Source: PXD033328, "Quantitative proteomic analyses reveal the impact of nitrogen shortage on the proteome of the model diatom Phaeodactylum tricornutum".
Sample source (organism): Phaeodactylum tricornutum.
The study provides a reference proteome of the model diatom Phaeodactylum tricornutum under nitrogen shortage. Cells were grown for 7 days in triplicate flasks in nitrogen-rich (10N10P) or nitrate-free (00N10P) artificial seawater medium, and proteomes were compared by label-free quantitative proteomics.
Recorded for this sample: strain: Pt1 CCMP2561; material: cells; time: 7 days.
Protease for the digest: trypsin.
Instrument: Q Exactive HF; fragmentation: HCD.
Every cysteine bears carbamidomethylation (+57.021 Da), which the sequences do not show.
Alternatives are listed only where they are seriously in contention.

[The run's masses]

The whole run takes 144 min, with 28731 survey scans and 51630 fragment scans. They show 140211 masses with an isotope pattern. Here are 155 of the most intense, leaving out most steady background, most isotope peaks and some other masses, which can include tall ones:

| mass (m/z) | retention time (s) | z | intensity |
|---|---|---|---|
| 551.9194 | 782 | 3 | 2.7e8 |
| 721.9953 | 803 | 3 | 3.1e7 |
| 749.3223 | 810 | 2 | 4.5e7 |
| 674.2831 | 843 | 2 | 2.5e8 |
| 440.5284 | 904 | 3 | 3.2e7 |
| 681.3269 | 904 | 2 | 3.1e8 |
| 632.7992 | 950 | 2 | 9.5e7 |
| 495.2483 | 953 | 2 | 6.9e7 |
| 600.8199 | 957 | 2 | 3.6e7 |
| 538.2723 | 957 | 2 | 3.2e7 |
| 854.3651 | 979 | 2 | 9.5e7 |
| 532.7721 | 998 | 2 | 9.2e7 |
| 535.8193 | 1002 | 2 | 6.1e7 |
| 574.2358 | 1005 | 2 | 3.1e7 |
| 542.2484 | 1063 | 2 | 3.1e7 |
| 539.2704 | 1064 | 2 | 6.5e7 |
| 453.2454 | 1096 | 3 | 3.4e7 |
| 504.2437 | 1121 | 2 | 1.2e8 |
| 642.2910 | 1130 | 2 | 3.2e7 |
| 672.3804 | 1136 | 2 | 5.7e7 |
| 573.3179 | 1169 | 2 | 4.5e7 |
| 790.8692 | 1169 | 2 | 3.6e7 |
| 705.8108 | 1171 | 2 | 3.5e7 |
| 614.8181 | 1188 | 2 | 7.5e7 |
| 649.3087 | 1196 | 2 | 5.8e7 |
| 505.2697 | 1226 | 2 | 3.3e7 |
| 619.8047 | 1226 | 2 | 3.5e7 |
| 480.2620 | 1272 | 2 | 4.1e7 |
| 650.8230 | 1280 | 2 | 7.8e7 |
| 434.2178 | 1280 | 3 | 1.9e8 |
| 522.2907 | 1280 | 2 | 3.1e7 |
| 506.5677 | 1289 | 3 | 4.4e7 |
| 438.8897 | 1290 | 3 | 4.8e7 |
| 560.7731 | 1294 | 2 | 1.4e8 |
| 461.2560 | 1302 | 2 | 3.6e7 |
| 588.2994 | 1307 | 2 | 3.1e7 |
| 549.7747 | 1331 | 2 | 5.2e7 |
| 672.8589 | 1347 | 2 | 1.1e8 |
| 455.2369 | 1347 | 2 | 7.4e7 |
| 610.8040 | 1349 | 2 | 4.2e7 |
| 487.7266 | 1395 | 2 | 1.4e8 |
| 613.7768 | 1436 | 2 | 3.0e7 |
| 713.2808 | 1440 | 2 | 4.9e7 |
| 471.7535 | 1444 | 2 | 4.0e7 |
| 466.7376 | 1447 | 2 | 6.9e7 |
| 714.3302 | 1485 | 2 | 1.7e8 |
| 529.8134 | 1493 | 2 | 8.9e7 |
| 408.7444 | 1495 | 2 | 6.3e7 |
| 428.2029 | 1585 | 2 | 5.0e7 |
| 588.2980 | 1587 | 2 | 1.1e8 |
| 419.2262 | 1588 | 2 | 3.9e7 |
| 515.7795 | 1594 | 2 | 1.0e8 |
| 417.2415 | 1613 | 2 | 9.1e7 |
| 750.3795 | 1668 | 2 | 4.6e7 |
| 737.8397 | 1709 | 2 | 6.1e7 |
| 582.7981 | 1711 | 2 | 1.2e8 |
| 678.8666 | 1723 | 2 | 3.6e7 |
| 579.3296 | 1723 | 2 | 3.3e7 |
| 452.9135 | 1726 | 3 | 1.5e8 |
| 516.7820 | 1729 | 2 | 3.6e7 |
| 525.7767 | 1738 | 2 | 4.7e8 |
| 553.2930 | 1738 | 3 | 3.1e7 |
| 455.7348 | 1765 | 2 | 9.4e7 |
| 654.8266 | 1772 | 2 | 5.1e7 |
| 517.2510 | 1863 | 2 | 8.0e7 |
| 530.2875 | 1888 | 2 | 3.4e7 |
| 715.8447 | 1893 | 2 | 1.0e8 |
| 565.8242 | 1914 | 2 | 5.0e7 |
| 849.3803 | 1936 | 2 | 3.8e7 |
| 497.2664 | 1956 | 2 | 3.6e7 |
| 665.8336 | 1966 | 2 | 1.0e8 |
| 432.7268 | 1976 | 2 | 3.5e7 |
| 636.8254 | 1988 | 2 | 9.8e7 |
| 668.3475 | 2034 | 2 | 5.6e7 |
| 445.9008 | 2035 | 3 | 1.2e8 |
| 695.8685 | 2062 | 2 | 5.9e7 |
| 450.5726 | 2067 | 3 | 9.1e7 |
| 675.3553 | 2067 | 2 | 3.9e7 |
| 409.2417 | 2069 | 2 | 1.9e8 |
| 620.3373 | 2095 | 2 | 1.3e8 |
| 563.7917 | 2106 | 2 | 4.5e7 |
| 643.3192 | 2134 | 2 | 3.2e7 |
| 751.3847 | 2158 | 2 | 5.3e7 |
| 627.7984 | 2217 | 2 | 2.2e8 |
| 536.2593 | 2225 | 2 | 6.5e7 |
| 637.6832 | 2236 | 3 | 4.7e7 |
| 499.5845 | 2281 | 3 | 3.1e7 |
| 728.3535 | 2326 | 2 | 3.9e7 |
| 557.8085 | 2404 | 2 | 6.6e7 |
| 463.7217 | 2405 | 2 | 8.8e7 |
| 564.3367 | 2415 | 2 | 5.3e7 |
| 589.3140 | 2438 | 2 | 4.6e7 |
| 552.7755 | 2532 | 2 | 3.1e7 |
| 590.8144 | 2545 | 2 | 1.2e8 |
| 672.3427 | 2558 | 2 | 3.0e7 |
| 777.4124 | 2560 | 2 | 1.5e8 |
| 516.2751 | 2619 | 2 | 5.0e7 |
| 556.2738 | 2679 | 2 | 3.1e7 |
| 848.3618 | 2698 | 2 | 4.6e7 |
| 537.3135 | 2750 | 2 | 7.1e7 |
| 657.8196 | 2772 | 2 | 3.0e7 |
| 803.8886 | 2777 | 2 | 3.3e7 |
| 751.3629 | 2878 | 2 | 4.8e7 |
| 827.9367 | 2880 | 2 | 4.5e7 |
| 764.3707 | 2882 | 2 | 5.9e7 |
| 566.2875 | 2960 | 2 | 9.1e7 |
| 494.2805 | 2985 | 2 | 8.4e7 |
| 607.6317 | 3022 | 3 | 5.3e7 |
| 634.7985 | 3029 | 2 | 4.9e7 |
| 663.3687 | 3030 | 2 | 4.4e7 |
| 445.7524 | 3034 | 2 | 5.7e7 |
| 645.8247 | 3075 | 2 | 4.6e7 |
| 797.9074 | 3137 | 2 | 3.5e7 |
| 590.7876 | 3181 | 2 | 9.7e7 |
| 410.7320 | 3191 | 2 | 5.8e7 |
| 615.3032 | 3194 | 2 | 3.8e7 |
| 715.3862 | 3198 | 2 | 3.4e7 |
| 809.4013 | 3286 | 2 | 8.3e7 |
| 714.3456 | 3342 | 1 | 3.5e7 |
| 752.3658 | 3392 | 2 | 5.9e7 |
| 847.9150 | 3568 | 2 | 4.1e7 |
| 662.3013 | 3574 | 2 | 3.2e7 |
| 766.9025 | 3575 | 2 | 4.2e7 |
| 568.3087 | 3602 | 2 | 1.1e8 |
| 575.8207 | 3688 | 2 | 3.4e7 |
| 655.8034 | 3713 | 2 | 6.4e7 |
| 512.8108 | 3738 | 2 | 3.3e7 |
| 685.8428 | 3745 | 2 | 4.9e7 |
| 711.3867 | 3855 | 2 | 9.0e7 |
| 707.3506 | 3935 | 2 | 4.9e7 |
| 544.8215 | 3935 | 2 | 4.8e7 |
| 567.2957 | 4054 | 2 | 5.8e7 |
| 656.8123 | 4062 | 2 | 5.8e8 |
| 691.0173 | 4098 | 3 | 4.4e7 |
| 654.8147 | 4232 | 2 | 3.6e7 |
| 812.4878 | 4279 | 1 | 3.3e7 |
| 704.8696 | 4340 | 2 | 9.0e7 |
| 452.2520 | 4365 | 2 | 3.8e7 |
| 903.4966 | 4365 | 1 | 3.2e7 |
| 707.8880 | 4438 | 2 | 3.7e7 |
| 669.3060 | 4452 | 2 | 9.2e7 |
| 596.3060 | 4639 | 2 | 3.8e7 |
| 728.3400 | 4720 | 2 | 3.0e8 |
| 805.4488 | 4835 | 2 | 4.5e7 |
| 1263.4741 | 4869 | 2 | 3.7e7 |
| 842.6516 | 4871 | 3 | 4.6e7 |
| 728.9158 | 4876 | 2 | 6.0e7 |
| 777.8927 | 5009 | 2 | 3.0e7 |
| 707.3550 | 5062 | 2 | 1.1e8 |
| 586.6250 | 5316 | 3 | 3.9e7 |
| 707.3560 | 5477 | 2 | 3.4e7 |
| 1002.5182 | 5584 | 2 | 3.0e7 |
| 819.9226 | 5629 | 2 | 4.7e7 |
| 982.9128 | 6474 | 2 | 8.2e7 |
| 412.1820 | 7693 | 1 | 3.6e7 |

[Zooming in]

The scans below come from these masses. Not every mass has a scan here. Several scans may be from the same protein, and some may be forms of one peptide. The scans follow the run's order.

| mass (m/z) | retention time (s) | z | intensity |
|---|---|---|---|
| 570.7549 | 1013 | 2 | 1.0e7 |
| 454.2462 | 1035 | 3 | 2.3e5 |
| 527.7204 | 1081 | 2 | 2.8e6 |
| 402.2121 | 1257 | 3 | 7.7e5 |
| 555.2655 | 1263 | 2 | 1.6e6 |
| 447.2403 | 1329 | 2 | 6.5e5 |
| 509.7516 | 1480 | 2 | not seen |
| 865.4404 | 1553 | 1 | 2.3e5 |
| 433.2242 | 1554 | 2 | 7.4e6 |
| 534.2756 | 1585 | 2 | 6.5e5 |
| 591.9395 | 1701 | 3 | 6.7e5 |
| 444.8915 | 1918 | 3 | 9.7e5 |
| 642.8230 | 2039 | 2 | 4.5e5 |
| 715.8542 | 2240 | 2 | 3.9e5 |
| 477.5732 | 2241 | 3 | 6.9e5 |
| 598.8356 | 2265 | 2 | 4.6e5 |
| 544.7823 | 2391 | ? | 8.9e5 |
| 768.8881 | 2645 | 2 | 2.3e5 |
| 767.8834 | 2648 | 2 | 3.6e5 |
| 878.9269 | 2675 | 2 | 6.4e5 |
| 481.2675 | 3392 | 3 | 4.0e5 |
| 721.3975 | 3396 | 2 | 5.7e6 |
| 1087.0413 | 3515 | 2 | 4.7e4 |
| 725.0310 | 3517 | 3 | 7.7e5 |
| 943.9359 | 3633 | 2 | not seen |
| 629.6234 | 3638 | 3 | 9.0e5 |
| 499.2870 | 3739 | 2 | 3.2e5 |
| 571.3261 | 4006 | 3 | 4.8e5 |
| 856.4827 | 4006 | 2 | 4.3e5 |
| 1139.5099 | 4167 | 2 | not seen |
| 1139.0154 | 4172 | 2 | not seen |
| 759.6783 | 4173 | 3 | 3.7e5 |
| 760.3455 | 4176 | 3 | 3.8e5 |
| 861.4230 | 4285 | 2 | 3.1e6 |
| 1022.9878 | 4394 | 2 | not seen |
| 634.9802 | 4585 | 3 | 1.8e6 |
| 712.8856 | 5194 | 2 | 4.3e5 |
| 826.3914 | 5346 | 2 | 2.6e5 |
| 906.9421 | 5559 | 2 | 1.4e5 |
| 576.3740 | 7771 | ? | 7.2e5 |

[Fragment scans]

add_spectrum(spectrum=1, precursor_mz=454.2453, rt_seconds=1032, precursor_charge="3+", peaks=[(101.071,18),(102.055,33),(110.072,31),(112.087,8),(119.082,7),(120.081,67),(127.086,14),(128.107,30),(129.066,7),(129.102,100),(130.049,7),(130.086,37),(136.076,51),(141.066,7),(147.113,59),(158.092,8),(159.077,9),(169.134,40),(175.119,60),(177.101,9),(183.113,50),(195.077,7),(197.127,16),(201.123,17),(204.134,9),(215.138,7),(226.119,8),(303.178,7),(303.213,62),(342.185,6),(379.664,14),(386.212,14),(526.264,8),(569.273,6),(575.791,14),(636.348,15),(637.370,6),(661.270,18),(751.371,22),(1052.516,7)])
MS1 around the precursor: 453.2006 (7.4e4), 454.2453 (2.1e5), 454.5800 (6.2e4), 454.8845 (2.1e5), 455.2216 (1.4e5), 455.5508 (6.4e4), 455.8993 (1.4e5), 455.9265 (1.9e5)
Explained peaks:
120.081 → imm. F
303.213 → y2
175.119 → y1
751.371 → y6
636.348 → y5
575.791 → y10^2+
526.264 → y9^2+
158.092 → y1-NH3
112.087 → imm. R-NH3
Interpretation: IPVGDKDAFDKR [95%]

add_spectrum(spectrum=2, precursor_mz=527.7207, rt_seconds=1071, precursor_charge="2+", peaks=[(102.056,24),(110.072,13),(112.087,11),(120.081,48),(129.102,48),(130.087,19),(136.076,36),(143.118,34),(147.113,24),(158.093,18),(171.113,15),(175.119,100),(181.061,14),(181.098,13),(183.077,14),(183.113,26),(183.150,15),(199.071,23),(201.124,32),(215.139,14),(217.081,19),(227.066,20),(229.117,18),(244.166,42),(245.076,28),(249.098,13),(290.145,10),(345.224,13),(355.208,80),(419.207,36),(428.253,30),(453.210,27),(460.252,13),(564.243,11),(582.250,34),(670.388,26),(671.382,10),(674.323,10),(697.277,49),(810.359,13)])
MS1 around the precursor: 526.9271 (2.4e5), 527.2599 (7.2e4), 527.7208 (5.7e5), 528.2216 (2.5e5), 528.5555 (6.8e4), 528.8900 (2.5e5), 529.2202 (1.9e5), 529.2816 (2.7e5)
Explained peaks:
175.119 → y1
697.277 → y5
136.076 → imm. Y
582.250 → y4
245.076 → b2
453.210 → y3
102.056 → a1
227.066 → b2-H2O
217.081 → a2
158.093 → y1-NH3
810.359 → y6
564.243 → y4-H2O
112.087 → imm. R-NH3
290.145 → y2
Interpretation: EDIDEYDR [99%]

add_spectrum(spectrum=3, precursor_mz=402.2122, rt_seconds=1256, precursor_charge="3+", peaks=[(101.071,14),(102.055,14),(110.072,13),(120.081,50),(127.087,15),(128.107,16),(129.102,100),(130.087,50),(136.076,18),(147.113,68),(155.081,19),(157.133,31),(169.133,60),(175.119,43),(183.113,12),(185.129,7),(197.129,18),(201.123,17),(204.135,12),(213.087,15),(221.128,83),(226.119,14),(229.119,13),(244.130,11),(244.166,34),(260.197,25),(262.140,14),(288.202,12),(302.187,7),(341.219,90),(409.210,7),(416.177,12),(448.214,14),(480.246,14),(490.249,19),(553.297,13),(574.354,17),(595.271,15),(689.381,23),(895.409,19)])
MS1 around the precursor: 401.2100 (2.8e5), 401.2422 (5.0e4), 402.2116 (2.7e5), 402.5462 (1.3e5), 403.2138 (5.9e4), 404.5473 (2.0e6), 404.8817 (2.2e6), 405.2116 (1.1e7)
Against scan 1, the neutral mass is about 156.10 Da lighter. Moved by the same mass, divided by the ion's charge: that scan's y2 to 147.113 (y1 here), y5 to 480.246 (y4 here), y6 to 595.271 (y5 here), y9^2+ to 448.214 (y8^2+ here).
Explained peaks:
129.102 → y1-H2O
147.113 → y1
120.081 → imm. F
130.087 → y1-NH3
895.409 → y8
595.271 → y5
262.140 → y2
480.246 → y4
448.214 → y8^2+
416.177 → int GDKD
244.130 → y2-H2O
409.210 → y3
Interpretation: IPVGDKDAFDK [99%]

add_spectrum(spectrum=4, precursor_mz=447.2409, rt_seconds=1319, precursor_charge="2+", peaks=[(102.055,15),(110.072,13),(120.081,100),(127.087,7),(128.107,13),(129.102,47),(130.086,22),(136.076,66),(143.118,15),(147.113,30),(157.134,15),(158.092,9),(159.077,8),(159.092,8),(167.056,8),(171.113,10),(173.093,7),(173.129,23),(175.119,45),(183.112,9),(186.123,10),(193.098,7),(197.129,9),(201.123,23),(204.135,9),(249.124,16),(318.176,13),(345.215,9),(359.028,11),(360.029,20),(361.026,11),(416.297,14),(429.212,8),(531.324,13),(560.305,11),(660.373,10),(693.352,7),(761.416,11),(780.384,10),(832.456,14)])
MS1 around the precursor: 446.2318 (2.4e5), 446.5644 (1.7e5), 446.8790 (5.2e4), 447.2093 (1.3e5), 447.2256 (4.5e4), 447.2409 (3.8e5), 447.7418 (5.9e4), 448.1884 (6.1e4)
Explained peaks:
136.076 → imm. Y
129.102 → y1-H2O
147.113 → y1
130.086 → y1-NH3
102.055 → imm. E
143.118 → a2
318.176 → y3
560.305 → y5
171.113 → b2
186.123 → y2-H2O
780.384 → y7
204.135 → y2
429.212 → y4-H2O
Interpretation: LGYLENGK [99%]
Probably co-isolated: FEEVATEDKIR (3+), giving y1 175.119, y3 416.297, y4 531.324, y6 761.416, y7 832.456

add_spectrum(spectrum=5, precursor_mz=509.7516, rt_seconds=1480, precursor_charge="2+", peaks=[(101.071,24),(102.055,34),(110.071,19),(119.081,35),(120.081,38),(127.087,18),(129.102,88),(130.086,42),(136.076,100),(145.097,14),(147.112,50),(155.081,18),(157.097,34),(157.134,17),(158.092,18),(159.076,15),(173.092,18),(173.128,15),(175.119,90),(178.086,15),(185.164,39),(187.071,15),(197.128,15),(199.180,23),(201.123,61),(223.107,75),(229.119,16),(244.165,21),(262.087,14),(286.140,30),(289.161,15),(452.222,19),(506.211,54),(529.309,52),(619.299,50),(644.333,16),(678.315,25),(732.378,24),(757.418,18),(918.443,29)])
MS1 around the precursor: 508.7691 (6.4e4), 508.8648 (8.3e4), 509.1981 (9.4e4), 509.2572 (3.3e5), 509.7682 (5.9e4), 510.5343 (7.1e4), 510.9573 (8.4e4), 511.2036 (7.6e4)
Explained peaks:
175.119 → y1
529.309 → y5
757.418 → y7
158.092 → y1-NH3
644.333 → y6
262.087 → b2
Interpretation: TCLDGPSLR [99%]

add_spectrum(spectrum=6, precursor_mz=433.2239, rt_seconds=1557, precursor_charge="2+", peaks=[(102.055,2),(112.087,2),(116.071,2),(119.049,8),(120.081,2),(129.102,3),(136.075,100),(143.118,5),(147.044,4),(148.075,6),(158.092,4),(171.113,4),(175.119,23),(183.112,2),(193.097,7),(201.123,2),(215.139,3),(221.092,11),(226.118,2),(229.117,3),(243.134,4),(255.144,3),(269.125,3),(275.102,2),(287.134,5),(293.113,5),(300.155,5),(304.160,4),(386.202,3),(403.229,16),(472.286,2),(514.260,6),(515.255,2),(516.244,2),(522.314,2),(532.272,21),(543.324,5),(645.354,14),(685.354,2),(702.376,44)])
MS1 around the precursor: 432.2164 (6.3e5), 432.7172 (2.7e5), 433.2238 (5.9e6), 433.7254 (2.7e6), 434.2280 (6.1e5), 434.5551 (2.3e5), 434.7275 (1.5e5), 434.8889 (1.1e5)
Explained peaks:
136.075 → imm. Y
702.376 → y6
175.119 → y1
532.272 → y4
403.229 → y3
645.354 → y5
221.092 → b2
193.097 → a2
514.260 → y4-H2O
143.118 → int GL-CO
300.155 → int GLE
287.134 → y2-NH3
171.113 → int GL
304.160 → y2
243.134 → int LE
158.092 → y1-NH3
386.202 → y3-NH3
215.139 → int LE-CO
229.117 → int EV
685.354 → y6-NH3
201.123 → int EV-CO
112.087 → imm. R-NH3
102.055 → imm. E
Interpretation: YGLEVER [99%]

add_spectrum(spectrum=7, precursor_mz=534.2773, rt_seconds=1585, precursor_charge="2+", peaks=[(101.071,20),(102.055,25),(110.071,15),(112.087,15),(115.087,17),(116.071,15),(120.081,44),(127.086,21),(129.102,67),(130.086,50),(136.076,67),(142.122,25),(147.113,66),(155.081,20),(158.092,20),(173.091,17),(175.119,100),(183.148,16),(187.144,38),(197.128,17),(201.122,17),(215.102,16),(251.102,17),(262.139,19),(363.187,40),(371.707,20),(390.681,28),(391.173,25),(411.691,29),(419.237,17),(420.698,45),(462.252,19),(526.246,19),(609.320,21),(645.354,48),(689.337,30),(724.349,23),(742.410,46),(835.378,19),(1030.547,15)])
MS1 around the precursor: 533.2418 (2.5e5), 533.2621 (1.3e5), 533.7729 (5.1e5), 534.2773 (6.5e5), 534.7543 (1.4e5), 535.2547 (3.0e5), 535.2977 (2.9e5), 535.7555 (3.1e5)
Explained peaks:
129.102 → y1-H2O
147.113 → y1
130.086 → y1-NH3
120.081 → imm. F
363.187 → y3
187.144 → a2
724.349 → y6
609.320 → y5
101.071 → imm. Q
462.252 → y4
262.139 → y2
835.378 → y7-NH3
197.128 → b2-H2O
Interpretation: LTQDFVTDK via the M+1 peak [99%]

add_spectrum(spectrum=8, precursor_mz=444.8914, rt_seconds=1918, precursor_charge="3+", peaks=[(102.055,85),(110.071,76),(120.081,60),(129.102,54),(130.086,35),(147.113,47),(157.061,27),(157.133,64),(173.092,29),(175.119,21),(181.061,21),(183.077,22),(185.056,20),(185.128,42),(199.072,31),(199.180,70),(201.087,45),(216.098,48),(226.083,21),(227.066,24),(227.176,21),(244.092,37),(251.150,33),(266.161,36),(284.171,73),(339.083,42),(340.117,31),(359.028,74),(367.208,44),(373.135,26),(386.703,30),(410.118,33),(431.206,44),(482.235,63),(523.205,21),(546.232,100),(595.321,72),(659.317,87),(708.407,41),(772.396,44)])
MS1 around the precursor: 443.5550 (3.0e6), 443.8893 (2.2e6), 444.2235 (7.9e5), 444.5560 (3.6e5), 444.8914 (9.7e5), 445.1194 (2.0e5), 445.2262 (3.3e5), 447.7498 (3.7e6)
Explained peaks:
102.055 → imm. E
110.071 → imm. H
120.081 → imm. F
129.102 → y1-H2O
147.113 → y1
130.086 → y1-NH3
251.150 → b2
Interpretation: HLEEQAM(ox)FALK [60%]; alternatively other [40%]

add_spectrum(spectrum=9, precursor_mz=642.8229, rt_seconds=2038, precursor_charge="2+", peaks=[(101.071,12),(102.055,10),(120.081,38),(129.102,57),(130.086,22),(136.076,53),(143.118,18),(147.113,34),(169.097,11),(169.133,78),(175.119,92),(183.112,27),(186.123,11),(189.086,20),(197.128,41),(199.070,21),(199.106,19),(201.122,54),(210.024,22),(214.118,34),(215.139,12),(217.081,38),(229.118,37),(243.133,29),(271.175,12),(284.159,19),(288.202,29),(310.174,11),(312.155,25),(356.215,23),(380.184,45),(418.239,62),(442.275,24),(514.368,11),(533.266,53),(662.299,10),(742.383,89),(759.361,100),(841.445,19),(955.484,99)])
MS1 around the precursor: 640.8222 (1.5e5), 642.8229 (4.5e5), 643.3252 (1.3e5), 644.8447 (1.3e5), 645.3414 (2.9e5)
Explained peaks:
759.361 → y7
955.484 → y9
175.119 → y1
418.239 → y4
533.266 → y5
380.184 → y7^2+
217.081 → b2
312.155 → b3-H2O
199.070 → b2-H2O
189.086 → a2
102.055 → imm. E
Interpretation: DTIPVPEDGSVR [99%]

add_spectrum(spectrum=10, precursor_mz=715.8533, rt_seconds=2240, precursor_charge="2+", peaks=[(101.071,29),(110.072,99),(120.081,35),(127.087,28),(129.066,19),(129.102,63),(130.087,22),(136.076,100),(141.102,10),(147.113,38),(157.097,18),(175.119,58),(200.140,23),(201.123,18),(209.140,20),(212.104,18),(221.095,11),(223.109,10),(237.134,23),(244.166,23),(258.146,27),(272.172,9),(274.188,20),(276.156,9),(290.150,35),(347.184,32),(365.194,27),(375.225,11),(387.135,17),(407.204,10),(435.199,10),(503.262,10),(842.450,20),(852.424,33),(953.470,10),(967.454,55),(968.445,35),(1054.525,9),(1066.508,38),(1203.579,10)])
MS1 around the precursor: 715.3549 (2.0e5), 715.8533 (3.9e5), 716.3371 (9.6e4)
Explained peaks:
110.072 → imm. H
175.119 → y1
967.454 → y9
120.081 → imm. F
852.424 → y8
347.184 → b3-H2O
365.194 → b3
200.140 → a2
274.188 → y2
1203.579 → y11
Interpretation: NIHVDASSGFEVR [99%]

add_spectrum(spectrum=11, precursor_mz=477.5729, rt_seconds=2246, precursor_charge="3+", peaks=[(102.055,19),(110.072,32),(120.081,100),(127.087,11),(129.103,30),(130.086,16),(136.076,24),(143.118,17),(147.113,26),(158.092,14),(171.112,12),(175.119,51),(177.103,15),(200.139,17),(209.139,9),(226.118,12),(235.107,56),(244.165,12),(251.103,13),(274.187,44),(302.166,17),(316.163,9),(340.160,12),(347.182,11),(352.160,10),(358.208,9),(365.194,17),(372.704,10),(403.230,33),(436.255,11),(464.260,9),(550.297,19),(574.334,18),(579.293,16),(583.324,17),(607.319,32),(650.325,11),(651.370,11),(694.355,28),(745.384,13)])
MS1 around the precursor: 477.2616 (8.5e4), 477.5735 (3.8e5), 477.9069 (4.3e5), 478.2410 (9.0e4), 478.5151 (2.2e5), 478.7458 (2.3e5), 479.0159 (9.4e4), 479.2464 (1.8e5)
The same neutral mass as scan 10, at another charge and at about the same time. The peaks in common include that scan's b3, y1 and y2.
Explained peaks:
120.081 → imm. F
175.119 → y1
274.187 → y2
403.230 → y3
607.319 → y5
110.072 → imm. H
694.355 → y6
550.297 → y4
102.055 → imm. E
365.194 → b3
200.139 → a2
579.293 → b5
158.092 → y1-NH3
650.325 → b6
347.182 → b3-H2O
352.160 → int HVD
464.260 → b4
Interpretation: NIHVDASSGFEVR [99%]

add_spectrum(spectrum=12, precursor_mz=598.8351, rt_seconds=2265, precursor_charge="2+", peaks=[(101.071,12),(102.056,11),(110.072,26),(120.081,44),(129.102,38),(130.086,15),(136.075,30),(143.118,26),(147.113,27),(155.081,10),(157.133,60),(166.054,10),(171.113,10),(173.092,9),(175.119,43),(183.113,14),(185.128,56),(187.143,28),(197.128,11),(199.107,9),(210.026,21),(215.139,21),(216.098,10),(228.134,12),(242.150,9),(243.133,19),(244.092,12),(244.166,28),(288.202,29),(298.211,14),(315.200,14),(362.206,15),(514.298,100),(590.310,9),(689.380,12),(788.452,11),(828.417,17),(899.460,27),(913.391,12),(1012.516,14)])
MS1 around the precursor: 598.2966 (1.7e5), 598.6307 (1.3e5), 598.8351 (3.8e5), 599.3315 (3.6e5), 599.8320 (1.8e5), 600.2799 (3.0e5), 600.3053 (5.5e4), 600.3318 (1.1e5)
Explained peaks:
514.298 → y4
157.133 → a2
185.128 → b2
175.119 → y1
288.202 → y2
899.460 → y8
828.417 → y7
298.211 → b3
101.071 → imm. Q
102.056 → imm. E
Interpretation: AILAAQDPEIR [99%]

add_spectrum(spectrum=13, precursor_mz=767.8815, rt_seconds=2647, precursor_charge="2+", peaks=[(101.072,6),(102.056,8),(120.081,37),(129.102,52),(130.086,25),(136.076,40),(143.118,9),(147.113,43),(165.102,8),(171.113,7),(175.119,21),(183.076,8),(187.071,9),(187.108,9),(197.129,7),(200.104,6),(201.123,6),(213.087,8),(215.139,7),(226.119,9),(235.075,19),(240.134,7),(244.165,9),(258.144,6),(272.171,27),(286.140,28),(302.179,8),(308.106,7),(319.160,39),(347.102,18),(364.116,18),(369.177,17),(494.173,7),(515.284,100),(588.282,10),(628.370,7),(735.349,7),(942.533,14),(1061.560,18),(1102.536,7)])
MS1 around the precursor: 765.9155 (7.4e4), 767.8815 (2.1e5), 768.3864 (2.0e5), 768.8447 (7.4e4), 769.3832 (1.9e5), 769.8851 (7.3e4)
Explained peaks:
515.284 → y5
129.102 → y1-H2O
147.113 → y1
319.160 → y3
120.081 → imm. F
286.140 → b3
130.086 → y1-NH3
347.102 → int CAD
369.177 → int PVGD
942.533 → y9
187.071 → b2
494.173 → int FCAD
197.129 → int PV
1102.536 → y10
308.106 → int FC
628.370 → y6
258.144 → a3
Interpretation: ADVFCADKIPVGDK [99%]

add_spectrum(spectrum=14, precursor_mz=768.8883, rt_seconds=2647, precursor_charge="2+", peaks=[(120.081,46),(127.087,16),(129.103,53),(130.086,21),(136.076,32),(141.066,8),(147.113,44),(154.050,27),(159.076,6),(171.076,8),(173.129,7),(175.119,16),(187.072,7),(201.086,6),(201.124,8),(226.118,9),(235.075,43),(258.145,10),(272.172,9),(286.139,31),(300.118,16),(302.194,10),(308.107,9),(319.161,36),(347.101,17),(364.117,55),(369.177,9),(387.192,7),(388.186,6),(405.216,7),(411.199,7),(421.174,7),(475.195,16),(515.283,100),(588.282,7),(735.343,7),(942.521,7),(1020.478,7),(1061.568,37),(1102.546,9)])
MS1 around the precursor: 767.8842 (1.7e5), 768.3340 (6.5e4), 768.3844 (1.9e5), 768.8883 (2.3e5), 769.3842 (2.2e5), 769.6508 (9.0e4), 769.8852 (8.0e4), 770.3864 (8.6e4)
Explained peaks:
515.283 → y5
129.103 → y1-H2O
120.081 → imm. F
147.113 → y1
319.161 → y3
286.139 → b3
130.086 → y1-NH3
347.101 → int CAD
475.195 → int CADK
258.145 → a3
369.177 → int PVGD
308.107 → int FC
1102.546 → y10
187.072 → b2
942.521 → y9
1020.478 → b9
159.076 → a2
Interpretation: ADVFCADKIPVGDK via the M+2 peak [99%]

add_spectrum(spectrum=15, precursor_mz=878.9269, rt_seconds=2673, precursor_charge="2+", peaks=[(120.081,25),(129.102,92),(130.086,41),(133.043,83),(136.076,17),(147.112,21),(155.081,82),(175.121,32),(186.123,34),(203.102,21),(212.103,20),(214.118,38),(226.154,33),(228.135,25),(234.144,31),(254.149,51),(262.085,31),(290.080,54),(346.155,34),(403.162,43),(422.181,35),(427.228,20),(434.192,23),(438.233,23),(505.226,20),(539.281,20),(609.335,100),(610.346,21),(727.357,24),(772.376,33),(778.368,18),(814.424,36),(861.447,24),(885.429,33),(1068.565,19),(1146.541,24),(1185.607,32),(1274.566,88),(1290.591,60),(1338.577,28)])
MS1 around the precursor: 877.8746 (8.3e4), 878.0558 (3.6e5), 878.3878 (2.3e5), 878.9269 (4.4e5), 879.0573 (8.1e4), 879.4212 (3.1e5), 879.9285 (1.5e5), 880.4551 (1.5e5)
Explained peaks:
129.102 → y1-H2O
1290.591 → y14
254.149 → int PGV
130.086 → y1-NH3
214.118 → b2
186.123 → a2
885.429 → y9
772.376 → y17^2+
234.144 → y2
120.081 → imm. F
727.357 → y7
1146.541 → y12
438.233 → y4
147.112 → y1
539.281 → y5
Interpretation: VNPGVGSGGFSASTTGFSK [99%]

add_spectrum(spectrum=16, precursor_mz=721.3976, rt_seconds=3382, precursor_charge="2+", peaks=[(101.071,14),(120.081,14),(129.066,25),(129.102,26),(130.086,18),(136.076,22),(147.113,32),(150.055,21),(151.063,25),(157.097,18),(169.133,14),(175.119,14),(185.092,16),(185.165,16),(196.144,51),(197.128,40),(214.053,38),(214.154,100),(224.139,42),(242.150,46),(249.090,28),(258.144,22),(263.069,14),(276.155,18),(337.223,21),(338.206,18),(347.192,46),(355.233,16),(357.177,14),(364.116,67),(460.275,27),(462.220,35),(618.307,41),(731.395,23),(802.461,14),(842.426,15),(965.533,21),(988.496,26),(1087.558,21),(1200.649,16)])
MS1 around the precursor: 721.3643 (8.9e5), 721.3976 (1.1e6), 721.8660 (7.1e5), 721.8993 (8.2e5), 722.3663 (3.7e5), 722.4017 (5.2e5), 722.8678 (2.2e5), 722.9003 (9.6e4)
Explained peaks:
214.154 → a2
242.150 → b2
347.192 → y3
224.139 → b2-H2O
618.307 → y6
462.220 → y4
147.113 → y1
988.496 → y9
129.102 → y1-H2O
731.395 → y7
258.144 → y2-H2O
1087.558 → y10
337.223 → b3-H2O
338.206 → b3-NH3
276.155 → y2
130.086 → y1-NH3
157.097 → int GV
355.233 → b3
1200.649 → y11
842.426 → y8-NH3
101.071 → a1
357.177 → int VEQ
Interpretation: QIIVEQLGVDAEK [99%]
Probably co-isolated: TM(ox)DIYTAAVLAEK (2+), giving b2 249.090, b3 364.116, y4 460.275, y8 802.461, y9 965.533

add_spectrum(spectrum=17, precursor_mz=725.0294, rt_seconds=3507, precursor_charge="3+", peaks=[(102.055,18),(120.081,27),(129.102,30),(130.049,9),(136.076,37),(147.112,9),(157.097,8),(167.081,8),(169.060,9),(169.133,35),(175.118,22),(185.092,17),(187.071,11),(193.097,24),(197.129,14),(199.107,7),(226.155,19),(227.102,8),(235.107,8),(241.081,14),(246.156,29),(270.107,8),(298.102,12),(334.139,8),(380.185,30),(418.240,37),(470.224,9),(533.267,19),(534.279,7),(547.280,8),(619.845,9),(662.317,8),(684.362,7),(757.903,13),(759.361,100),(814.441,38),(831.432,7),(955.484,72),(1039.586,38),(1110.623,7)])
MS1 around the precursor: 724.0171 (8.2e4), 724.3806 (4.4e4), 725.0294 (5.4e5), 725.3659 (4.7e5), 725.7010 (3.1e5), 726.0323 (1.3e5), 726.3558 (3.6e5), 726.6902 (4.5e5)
Relative to scan 9, this peptide measures about 888.44 Da heavier. Recurring here: that scan's y1, y4, y5, y7, y7^2+ and y9.
Explained peaks:
759.361 → y7
955.484 → y9
136.076 → imm. Y
418.240 → y4
169.133 → int PV-CO
380.185 → y7^2+
193.097 → a2
175.118 → y1
533.267 → y5
102.055 → imm. E
185.092 → int PS
197.129 → int PV
187.071 → int DA
470.224 → int PSIGD
157.097 → int PS-CO
227.102 → int PE
167.081 → int PS-H2O
199.107 → int PE-CO
Interpretation: GYPSIGDAKDTIPVPEDGSVR [90%]

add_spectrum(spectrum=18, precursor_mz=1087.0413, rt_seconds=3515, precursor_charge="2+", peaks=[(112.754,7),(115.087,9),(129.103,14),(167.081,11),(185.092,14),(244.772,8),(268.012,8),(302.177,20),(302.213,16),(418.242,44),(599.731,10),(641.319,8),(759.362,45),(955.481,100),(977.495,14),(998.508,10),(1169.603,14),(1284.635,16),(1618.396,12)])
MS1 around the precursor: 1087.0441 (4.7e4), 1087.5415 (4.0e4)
Same neutral mass as scan 17, in a different charge state and at about the same time. Recurring here: scan 17's y4, y7 and y9.
Explained peaks:
955.481 → y9
759.362 → y7
418.242 → y4
1284.635 → y12
1169.603 → y11
185.092 → int PS
167.081 → int PS-H2O
Interpretation: GYPSIGDAKDTIPVPEDGSVR [90%]

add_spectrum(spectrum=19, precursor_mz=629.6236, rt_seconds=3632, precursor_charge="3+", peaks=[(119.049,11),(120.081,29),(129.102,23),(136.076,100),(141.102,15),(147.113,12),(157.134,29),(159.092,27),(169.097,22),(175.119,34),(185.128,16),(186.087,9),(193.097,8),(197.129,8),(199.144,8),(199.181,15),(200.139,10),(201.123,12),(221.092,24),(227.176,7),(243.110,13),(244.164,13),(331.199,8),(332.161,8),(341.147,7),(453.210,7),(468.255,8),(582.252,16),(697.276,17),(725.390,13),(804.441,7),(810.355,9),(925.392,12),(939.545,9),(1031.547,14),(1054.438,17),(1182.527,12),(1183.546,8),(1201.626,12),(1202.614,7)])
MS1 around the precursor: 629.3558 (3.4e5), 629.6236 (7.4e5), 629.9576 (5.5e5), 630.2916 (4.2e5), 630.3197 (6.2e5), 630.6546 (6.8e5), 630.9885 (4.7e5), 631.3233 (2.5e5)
Relative to scan 2, this peptide measures about 832.42 Da heavier. Shared peaks include that scan's y1, y3, y4, y5 and y6.
Explained peaks:
136.076 → imm. Y
175.119 → y1
159.092 → imm. W
221.092 → b2
1054.438 → y8
697.276 → y5
582.252 → y4
243.110 → int GAN
1182.527 → y9
925.392 → y7
810.355 → y6
186.087 → int AN
193.097 → a2
453.210 → y3
Interpretation: YGANLWKEDIDEYDR [99%]

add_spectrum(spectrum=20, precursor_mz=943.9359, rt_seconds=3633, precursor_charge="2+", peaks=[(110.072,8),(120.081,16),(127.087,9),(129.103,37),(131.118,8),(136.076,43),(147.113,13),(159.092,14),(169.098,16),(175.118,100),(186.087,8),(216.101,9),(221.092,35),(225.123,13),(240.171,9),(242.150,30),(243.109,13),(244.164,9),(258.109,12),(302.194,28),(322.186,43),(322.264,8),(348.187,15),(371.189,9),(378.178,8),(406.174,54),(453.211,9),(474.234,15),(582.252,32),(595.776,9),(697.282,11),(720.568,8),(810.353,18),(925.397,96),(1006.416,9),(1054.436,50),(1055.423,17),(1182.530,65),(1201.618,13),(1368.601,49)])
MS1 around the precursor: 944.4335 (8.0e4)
The same neutral mass as scan 19, in a different charge state and at about the same time. Shared peaks include scan 19's y1, y3, y4, y5, y6, y7, y8 and y9.
Explained peaks:
175.118 → y1
925.397 → y7
1182.530 → y9
406.174 → b4
1054.436 → y8
1368.601 → y10
136.076 → imm. Y
221.092 → b2
582.252 → y4
810.353 → y6
159.092 → imm. W
243.109 → int GAN
697.282 → y5
453.211 → y3
378.178 → a4
186.087 → int AN
Interpretation: YGANLWKEDIDEYDR [99%]

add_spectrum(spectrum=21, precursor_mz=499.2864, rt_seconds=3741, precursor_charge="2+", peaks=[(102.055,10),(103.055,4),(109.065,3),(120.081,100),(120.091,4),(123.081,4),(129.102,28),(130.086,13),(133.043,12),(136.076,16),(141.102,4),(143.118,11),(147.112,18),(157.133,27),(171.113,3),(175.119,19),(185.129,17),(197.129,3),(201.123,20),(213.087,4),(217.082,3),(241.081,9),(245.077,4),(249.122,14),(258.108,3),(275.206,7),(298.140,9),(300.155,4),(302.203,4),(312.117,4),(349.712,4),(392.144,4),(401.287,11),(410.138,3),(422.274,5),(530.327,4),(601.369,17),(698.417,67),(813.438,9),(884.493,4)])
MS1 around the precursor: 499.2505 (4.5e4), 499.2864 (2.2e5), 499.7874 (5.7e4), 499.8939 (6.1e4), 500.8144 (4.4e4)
Explained peaks:
698.417 → y6
157.133 → a2
175.119 → y1
601.369 → y5
185.129 → b2
401.287 → y3
102.055 → imm. E
298.140 → int PAE
813.438 → y7
349.712 → y6^2+
300.155 → b3
530.327 → y4
884.493 → y8
Interpretation: LADPAELLR [99%]

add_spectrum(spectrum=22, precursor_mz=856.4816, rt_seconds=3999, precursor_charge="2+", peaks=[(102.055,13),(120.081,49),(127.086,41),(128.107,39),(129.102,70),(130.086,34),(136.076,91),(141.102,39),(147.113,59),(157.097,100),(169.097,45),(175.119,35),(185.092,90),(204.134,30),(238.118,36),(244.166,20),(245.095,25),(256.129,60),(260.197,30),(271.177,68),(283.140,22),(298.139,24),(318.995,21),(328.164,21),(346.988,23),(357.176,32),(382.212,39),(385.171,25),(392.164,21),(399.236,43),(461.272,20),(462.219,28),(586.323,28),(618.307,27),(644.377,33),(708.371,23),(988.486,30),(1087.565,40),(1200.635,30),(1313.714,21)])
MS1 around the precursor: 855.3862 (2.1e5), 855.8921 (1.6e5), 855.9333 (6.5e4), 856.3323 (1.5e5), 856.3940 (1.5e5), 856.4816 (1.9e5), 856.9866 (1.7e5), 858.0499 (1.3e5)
Compared with scan 16, this peptide measures about 270.17 Da heavier. The peaks in common include scan 16's y1, y4, y6, y9, y10 and y11.
Explained peaks:
129.102 → y1-H2O
271.177 → b2
147.113 → y1
399.236 → b3
1087.565 → y10
382.212 → b3-NH3
130.086 → y1-NH3
357.176 → int VEQ
1200.635 → y11
988.486 → y9
462.219 → y4
618.307 → y6
1313.714 → y12
102.055 → imm. E
Interpretation: VK(carb)QIIVEQLGVDAEK [85%]; alternatively other [15%]

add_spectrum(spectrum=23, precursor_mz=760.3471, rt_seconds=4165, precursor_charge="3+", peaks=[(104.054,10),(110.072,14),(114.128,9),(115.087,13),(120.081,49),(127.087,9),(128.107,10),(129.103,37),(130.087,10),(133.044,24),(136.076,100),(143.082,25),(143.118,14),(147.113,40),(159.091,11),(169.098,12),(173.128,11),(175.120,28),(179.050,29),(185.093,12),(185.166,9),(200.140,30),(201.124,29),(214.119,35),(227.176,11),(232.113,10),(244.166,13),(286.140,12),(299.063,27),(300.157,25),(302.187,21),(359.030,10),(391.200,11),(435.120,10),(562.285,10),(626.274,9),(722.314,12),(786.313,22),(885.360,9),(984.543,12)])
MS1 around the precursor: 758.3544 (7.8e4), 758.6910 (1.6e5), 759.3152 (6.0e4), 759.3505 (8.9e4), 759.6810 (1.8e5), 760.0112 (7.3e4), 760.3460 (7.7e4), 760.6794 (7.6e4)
Explained peaks:
136.076 → imm. Y
147.113 → y1
129.103 → y1-H2O
214.119 → b3
143.082 → b2
133.044 → imm. C(cam)
786.313 → y7
115.087 → a2
286.140 → int GDI
722.314 → y7-CH4SO
104.054 → imm. M
562.285 → y6-CH4SO
130.087 → y1-NH3
Interpretation: AAAVGDILVMDGSGAYCSGM(ox)STK via the M+2 peak [60%]; alternatively other [40%]

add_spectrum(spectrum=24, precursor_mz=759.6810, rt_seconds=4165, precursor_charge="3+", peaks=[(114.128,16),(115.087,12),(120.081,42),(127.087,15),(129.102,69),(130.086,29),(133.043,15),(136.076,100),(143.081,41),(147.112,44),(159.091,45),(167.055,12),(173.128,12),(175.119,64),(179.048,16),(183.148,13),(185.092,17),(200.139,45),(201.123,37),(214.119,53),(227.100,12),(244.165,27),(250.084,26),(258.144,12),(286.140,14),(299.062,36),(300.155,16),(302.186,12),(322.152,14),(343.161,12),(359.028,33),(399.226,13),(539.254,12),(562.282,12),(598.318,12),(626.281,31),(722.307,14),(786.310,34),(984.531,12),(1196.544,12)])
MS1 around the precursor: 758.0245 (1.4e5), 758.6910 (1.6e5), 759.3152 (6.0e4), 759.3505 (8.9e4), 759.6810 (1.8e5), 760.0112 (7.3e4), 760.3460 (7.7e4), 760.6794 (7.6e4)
Explained peaks:
136.076 → imm. Y
129.102 → y1-H2O
214.119 → b3
147.112 → y1
143.081 → b2
786.310 → y7
626.281 → y6
130.086 → y1-NH3
133.043 → imm. C(cam)
286.140 → int GDI
399.226 → int GDIL
598.318 → b7
562.282 → y6-CH4SO
539.254 → y5
343.161 → int AVGD
115.087 → a2
Interpretation: AAAVGDILVMDGSGAYCSGM(ox)STK [90%]

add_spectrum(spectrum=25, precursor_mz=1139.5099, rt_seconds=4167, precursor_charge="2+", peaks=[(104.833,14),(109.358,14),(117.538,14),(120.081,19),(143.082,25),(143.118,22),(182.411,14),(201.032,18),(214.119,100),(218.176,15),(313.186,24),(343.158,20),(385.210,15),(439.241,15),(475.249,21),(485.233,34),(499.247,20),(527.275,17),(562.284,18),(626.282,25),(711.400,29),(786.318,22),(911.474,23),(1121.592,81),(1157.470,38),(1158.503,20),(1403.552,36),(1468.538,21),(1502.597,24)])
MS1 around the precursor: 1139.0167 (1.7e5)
Explained peaks:
214.119 → b3
1403.552 → y14-CH4SO
485.233 → b6
711.400 → b8
143.082 → b2
626.282 → y6
313.186 → b4
786.318 → y7
475.249 → y5-CH4SO
562.284 → y6-CH4SO
385.210 → int VGDI
Interpretation: AAAVGDILVMDGSGAYCSGM(ox)STK via the M+1 peak [90%]

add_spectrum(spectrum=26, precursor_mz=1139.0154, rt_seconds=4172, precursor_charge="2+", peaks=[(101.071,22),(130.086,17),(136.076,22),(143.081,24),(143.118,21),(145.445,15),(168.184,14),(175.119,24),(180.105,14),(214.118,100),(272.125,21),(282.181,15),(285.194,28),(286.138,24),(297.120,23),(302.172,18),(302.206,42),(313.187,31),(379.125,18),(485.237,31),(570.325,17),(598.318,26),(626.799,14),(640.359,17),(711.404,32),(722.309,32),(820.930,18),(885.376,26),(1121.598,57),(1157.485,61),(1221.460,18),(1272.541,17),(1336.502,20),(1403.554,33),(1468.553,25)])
Same neutral mass as scan 24, in a different charge state and at about the same time. Shared peaks include that scan's b2, b3 and b7.
Explained peaks:
214.118 → b3
1157.485 → y12-CH4SO
1403.554 → y14-CH4SO
711.404 → b8
722.309 → y7-CH4SO
485.237 → b6
313.187 → b4
285.194 → a4
598.318 → b7
885.376 → y8-CH4SO
286.138 → int GDI
143.081 → b2
136.076 → imm. Y
272.125 → int VGD
1336.502 → y13
379.125 → int SGM(ox)S
130.086 → y1-NH3
570.325 → a7
Interpretation: AAAVGDILVMDGSGAYCSGM(ox)STK [70%]; alternatively AAAVGDILVM(ox)DGSGAYCSGMSTK [15%]

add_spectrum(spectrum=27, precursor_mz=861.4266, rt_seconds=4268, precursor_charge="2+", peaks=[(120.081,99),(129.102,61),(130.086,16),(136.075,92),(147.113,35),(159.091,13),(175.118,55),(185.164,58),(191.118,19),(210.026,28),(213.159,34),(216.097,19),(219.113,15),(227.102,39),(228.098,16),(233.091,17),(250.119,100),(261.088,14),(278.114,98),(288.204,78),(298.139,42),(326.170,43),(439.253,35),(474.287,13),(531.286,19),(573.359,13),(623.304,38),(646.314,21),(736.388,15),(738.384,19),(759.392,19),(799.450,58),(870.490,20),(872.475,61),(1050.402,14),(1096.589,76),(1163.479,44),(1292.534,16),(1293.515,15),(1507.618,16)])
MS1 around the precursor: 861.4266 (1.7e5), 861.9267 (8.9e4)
Explained peaks:
250.119 → a2
120.081 → imm. F
278.114 → b2
136.075 → imm. Y
1096.589 → y10
129.102 → y1-H2O
799.450 → y7
185.164 → int VL-CO
326.170 → int PEV
298.139 → int PEA
227.102 → int PE
623.304 → int PEAPEV
147.113 → y1
439.253 → int PEVL
213.159 → int VL
870.490 → y8
130.086 → y1-NH3
261.088 → b2-NH3
474.287 → y4
573.359 → y5
Interpretation: NYNSFPEAPEVLVDK [99%]

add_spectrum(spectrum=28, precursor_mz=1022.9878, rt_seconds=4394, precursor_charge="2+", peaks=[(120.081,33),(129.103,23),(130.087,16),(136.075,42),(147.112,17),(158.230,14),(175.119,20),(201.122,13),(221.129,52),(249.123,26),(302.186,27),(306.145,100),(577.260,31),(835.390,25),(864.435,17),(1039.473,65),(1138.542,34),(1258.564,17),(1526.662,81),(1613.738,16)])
Explained peaks:
306.145 → b3
1526.662 → y16
1039.473 → y11
221.129 → a2
1138.542 → y12
120.081 → imm. F
249.123 → b2
835.390 → y9
175.119 → y1
Interpretation: TFGLVGSEDVGFATESGGASR via the M+1 peak [90%]

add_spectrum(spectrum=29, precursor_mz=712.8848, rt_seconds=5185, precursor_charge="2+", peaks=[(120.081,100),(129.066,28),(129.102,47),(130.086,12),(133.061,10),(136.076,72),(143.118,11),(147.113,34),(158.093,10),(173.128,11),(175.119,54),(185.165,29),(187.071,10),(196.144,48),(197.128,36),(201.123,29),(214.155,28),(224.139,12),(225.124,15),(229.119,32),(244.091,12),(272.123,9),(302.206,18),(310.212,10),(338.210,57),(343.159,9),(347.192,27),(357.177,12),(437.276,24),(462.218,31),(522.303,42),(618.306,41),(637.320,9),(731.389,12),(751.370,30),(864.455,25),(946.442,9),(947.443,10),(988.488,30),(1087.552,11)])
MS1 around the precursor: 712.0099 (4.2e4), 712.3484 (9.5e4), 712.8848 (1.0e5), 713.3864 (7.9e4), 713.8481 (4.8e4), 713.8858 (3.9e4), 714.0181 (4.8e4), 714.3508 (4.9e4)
Relative to scan 16, the neutral mass is about 17.03 Da lighter. Recurring here: that scan's y1, y3, y4, y6, y7, y9 and y10. Shifted by that mass: scan 16's b2 to 225.124, b3 to 338.210.
Explained peaks:
338.210 → b3
129.102 → y1-H2O
618.306 → y6
197.128 → a2
147.113 → y1
462.218 → y4
988.488 → y9
347.192 → y3
437.276 → b4
225.124 → b2
731.389 → y7
130.086 → y1-NH3
357.177 → int VEQ
1087.552 → y10
310.212 → a3
343.159 → int GVDA
272.123 → int GVD
Interpretation: (pyro)-QIIVEQLGVDAEK [99%]

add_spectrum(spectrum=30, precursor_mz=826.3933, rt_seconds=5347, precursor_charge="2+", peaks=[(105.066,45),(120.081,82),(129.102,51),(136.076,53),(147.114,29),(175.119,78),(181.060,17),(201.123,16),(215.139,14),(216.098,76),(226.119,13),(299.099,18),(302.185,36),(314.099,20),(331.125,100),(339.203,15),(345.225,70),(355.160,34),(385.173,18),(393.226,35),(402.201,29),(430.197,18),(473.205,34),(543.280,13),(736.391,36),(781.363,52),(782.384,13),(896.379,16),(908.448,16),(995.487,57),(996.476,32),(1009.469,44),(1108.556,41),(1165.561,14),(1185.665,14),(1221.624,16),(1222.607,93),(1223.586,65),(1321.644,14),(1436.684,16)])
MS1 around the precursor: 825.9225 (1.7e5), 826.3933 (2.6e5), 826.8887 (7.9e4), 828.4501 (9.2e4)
Explained peaks:
331.125 → b3
1222.607 → y11
120.081 → imm. F
175.119 → y1
216.098 → b2
781.363 → y6
1009.469 → y8
1108.556 → y9
393.226 → y3
402.201 → a4
314.099 → b3-NH3
430.197 → b4
1436.684 → y13
896.379 → y7
1165.561 → y10
1321.644 → y12
Interpretation: SQDVGGVLDLCDAFR [99%]

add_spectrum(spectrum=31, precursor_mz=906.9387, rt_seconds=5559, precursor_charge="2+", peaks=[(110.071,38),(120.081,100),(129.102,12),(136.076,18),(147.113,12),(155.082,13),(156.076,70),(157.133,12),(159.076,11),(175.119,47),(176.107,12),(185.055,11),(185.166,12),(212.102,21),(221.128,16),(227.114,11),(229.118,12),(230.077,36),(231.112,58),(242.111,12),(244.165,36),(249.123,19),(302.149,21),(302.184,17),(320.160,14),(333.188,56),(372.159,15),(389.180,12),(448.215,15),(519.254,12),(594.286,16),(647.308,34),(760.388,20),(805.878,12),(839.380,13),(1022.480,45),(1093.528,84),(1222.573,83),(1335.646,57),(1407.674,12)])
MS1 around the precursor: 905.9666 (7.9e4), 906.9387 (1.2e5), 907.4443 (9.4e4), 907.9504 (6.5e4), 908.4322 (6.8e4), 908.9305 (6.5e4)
Explained peaks:
120.081 → imm. F
1093.528 → y10
1222.573 → y11
231.112 → b2-H2O
1335.646 → y12
333.188 → y3
175.119 → y1
1022.480 → y9
647.308 → y6
302.149 → b3-H2O
760.388 → y7
249.123 → b2
221.128 → a2
448.215 → y4
320.160 → b3
389.180 → b4-H2O
519.254 → y5
159.076 → int AS
Interpretation: FTASALEADFLQADSAR [99%]

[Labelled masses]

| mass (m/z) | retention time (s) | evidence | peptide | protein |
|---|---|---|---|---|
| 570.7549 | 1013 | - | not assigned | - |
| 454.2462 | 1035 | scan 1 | IPVGDKDAFDKR | Phosphoadenosine phosphosulphate reductase domain-containing protein (B5Y5U1) |
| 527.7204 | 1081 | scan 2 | EDIDEYDR | Phosphoadenosine phosphosulphate reductase domain-containing protein (B5Y5U1) |
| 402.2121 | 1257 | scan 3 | IPVGDKDAFDK | Phosphoadenosine phosphosulphate reductase domain-containing protein (B5Y5U1) |
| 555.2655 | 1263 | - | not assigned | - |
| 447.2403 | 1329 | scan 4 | LGYLENGK | Phosphoadenosine phosphosulphate reductase domain-containing protein (B5Y5U1) |
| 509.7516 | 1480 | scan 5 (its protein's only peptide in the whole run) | TCLDGPSLR | Uncharacterized protein (B7GA20) (rests on one peptide) |
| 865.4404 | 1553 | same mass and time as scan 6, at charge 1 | YGLEVER | Orn/DAP/Arg decarboxylase 2 N-terminal domain-containing protein (A0A8J9TAG8) |
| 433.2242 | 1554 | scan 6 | YGLEVER | Orn/DAP/Arg decarboxylase 2 N-terminal domain-containing protein (A0A8J9TAG8) |
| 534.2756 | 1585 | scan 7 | LTQDFVTDK via the M+1 peak | cysteine--tRNA ligase (B7FUX6) |
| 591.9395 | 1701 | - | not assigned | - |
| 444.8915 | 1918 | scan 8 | HLEEQAM(ox)FALK (uncertain) | Phosphoadenosine phosphosulphate reductase domain-containing protein (B5Y5U1), if the peptide is right |
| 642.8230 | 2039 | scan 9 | DTIPVPEDGSVR | Phosphoadenosine phosphosulphate reductase domain-containing protein (B5Y5U1) |
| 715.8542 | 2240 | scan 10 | NIHVDASSGFEVR | Orn/DAP/Arg decarboxylase 2 N-terminal domain-containing protein (A0A8J9TAG8) |
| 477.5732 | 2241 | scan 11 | NIHVDASSGFEVR | Orn/DAP/Arg decarboxylase 2 N-terminal domain-containing protein (A0A8J9TAG8) |
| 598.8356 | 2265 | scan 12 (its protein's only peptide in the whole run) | AILAAQDPEIR | DinB-like domain-containing protein (A0A8J9X0H6) (rests on one peptide) |
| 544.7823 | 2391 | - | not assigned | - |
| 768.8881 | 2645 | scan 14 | ADVFCADKIPVGDK via the M+2 peak | Phosphoadenosine phosphosulphate reductase domain-containing protein (B5Y5U1) |
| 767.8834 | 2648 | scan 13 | ADVFCADKIPVGDK | Phosphoadenosine phosphosulphate reductase domain-containing protein (B5Y5U1) |
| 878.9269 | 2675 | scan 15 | VNPGVGSGGFSASTTGFSK | Orn/DAP/Arg decarboxylase 2 N-terminal domain-containing protein (A0A8J9TAG8) |
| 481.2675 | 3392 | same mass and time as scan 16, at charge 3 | QIIVEQLGVDAEK | Acyl carrier protein (A0A8J9SYI6) |
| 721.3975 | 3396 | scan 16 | QIIVEQLGVDAEK | Acyl carrier protein (A0A8J9SYI6) |
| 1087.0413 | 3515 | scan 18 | GYPSIGDAKDTIPVPEDGSVR | Phosphoadenosine phosphosulphate reductase domain-containing protein (B5Y5U1) |
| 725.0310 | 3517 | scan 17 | GYPSIGDAKDTIPVPEDGSVR | Phosphoadenosine phosphosulphate reductase domain-containing protein (B5Y5U1) |
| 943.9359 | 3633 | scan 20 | YGANLWKEDIDEYDR | Phosphoadenosine phosphosulphate reductase domain-containing protein (B5Y5U1) |
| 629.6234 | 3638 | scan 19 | YGANLWKEDIDEYDR | Phosphoadenosine phosphosulphate reductase domain-containing protein (B5Y5U1) |
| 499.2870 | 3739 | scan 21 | LADPAELLR | cysteine--tRNA ligase (B7FUX6) |
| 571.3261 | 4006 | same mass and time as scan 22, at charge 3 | VK(carb)QIIVEQLGVDAEK | Acyl carrier protein (A0A8J9SYI6) |
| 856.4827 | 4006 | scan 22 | VK(carb)QIIVEQLGVDAEK | Acyl carrier protein (A0A8J9SYI6) |
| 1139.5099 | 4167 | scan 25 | AAAVGDILVMDGSGAYCSGM(ox)STK via the M+1 peak | Orn/DAP/Arg decarboxylase 2 N-terminal domain-containing protein (A0A8J9TAG8) |
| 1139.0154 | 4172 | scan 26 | AAAVGDILVMDGSGAYCSGM(ox)STK (site uncertain) | Orn/DAP/Arg decarboxylase 2 N-terminal domain-containing protein (A0A8J9TAG8) |
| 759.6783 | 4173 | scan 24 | AAAVGDILVMDGSGAYCSGM(ox)STK | Orn/DAP/Arg decarboxylase 2 N-terminal domain-containing protein (A0A8J9TAG8) |
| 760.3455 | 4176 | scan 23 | AAAVGDILVMDGSGAYCSGM(ox)STK via the M+2 peak (uncertain) | Orn/DAP/Arg decarboxylase 2 N-terminal domain-containing protein (A0A8J9TAG8), if the peptide is right |
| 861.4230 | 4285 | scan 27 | NYNSFPEAPEVLVDK | Orn/DAP/Arg decarboxylase 2 N-terminal domain-containing protein (A0A8J9TAG8) |
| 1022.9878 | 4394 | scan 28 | TFGLVGSEDVGFATESGGASR via the M+1 peak | cysteine--tRNA ligase (B7FUX6) |
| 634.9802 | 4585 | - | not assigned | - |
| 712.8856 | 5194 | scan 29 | (pyro)-QIIVEQLGVDAEK | Acyl carrier protein (A0A8J9SYI6) |
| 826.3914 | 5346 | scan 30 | SQDVGGVLDLCDAFR | cysteine--tRNA ligase (B7FUX6) |
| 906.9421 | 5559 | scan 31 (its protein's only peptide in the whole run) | FTASALEADFLQADSAR | Uncharacterized protein (B7GBB7) (rests on one peptide) |
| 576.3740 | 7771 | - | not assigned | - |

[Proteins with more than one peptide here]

- Scans 1, 2, 3, 4, 9, 13, 14, 17, 18, 19 and 20: 8 peptides of Phosphoadenosine phosphosulphate reductase domain-containing protein (PHATR_25956, B5Y5U1). These scans cover residues 102-109, 139-173 and 251-271 of its 272 residues. Scan 8 may belong here too.
- Scans 6, 10, 11, 15, 24, 25, 26 and 27: 5 peptides of Orn/DAP/Arg decarboxylase 2 N-terminal domain-containing protein (PTTT1_LOCUS40689, A0A8J9TAG8). These scans cover residues 112-124, 183-201, 230-236 and 417-454 of its 481 residues. Scan 23 may belong here too.
- Scans 7, 21, 28 and 30: 4 peptides of cysteine--tRNA ligase (PHATRDRAFT_26346, B7FUX6). These scans cover residues 211-219, 460-480, 504-518 and 540-548 of its 647 residues.
- Scans 16, 22 and 29: 2 peptides of Acyl carrier protein (PTTT1_LOCUS28908, A0A8J9SYI6). These scans cover residues 3-17 of its 71 residues.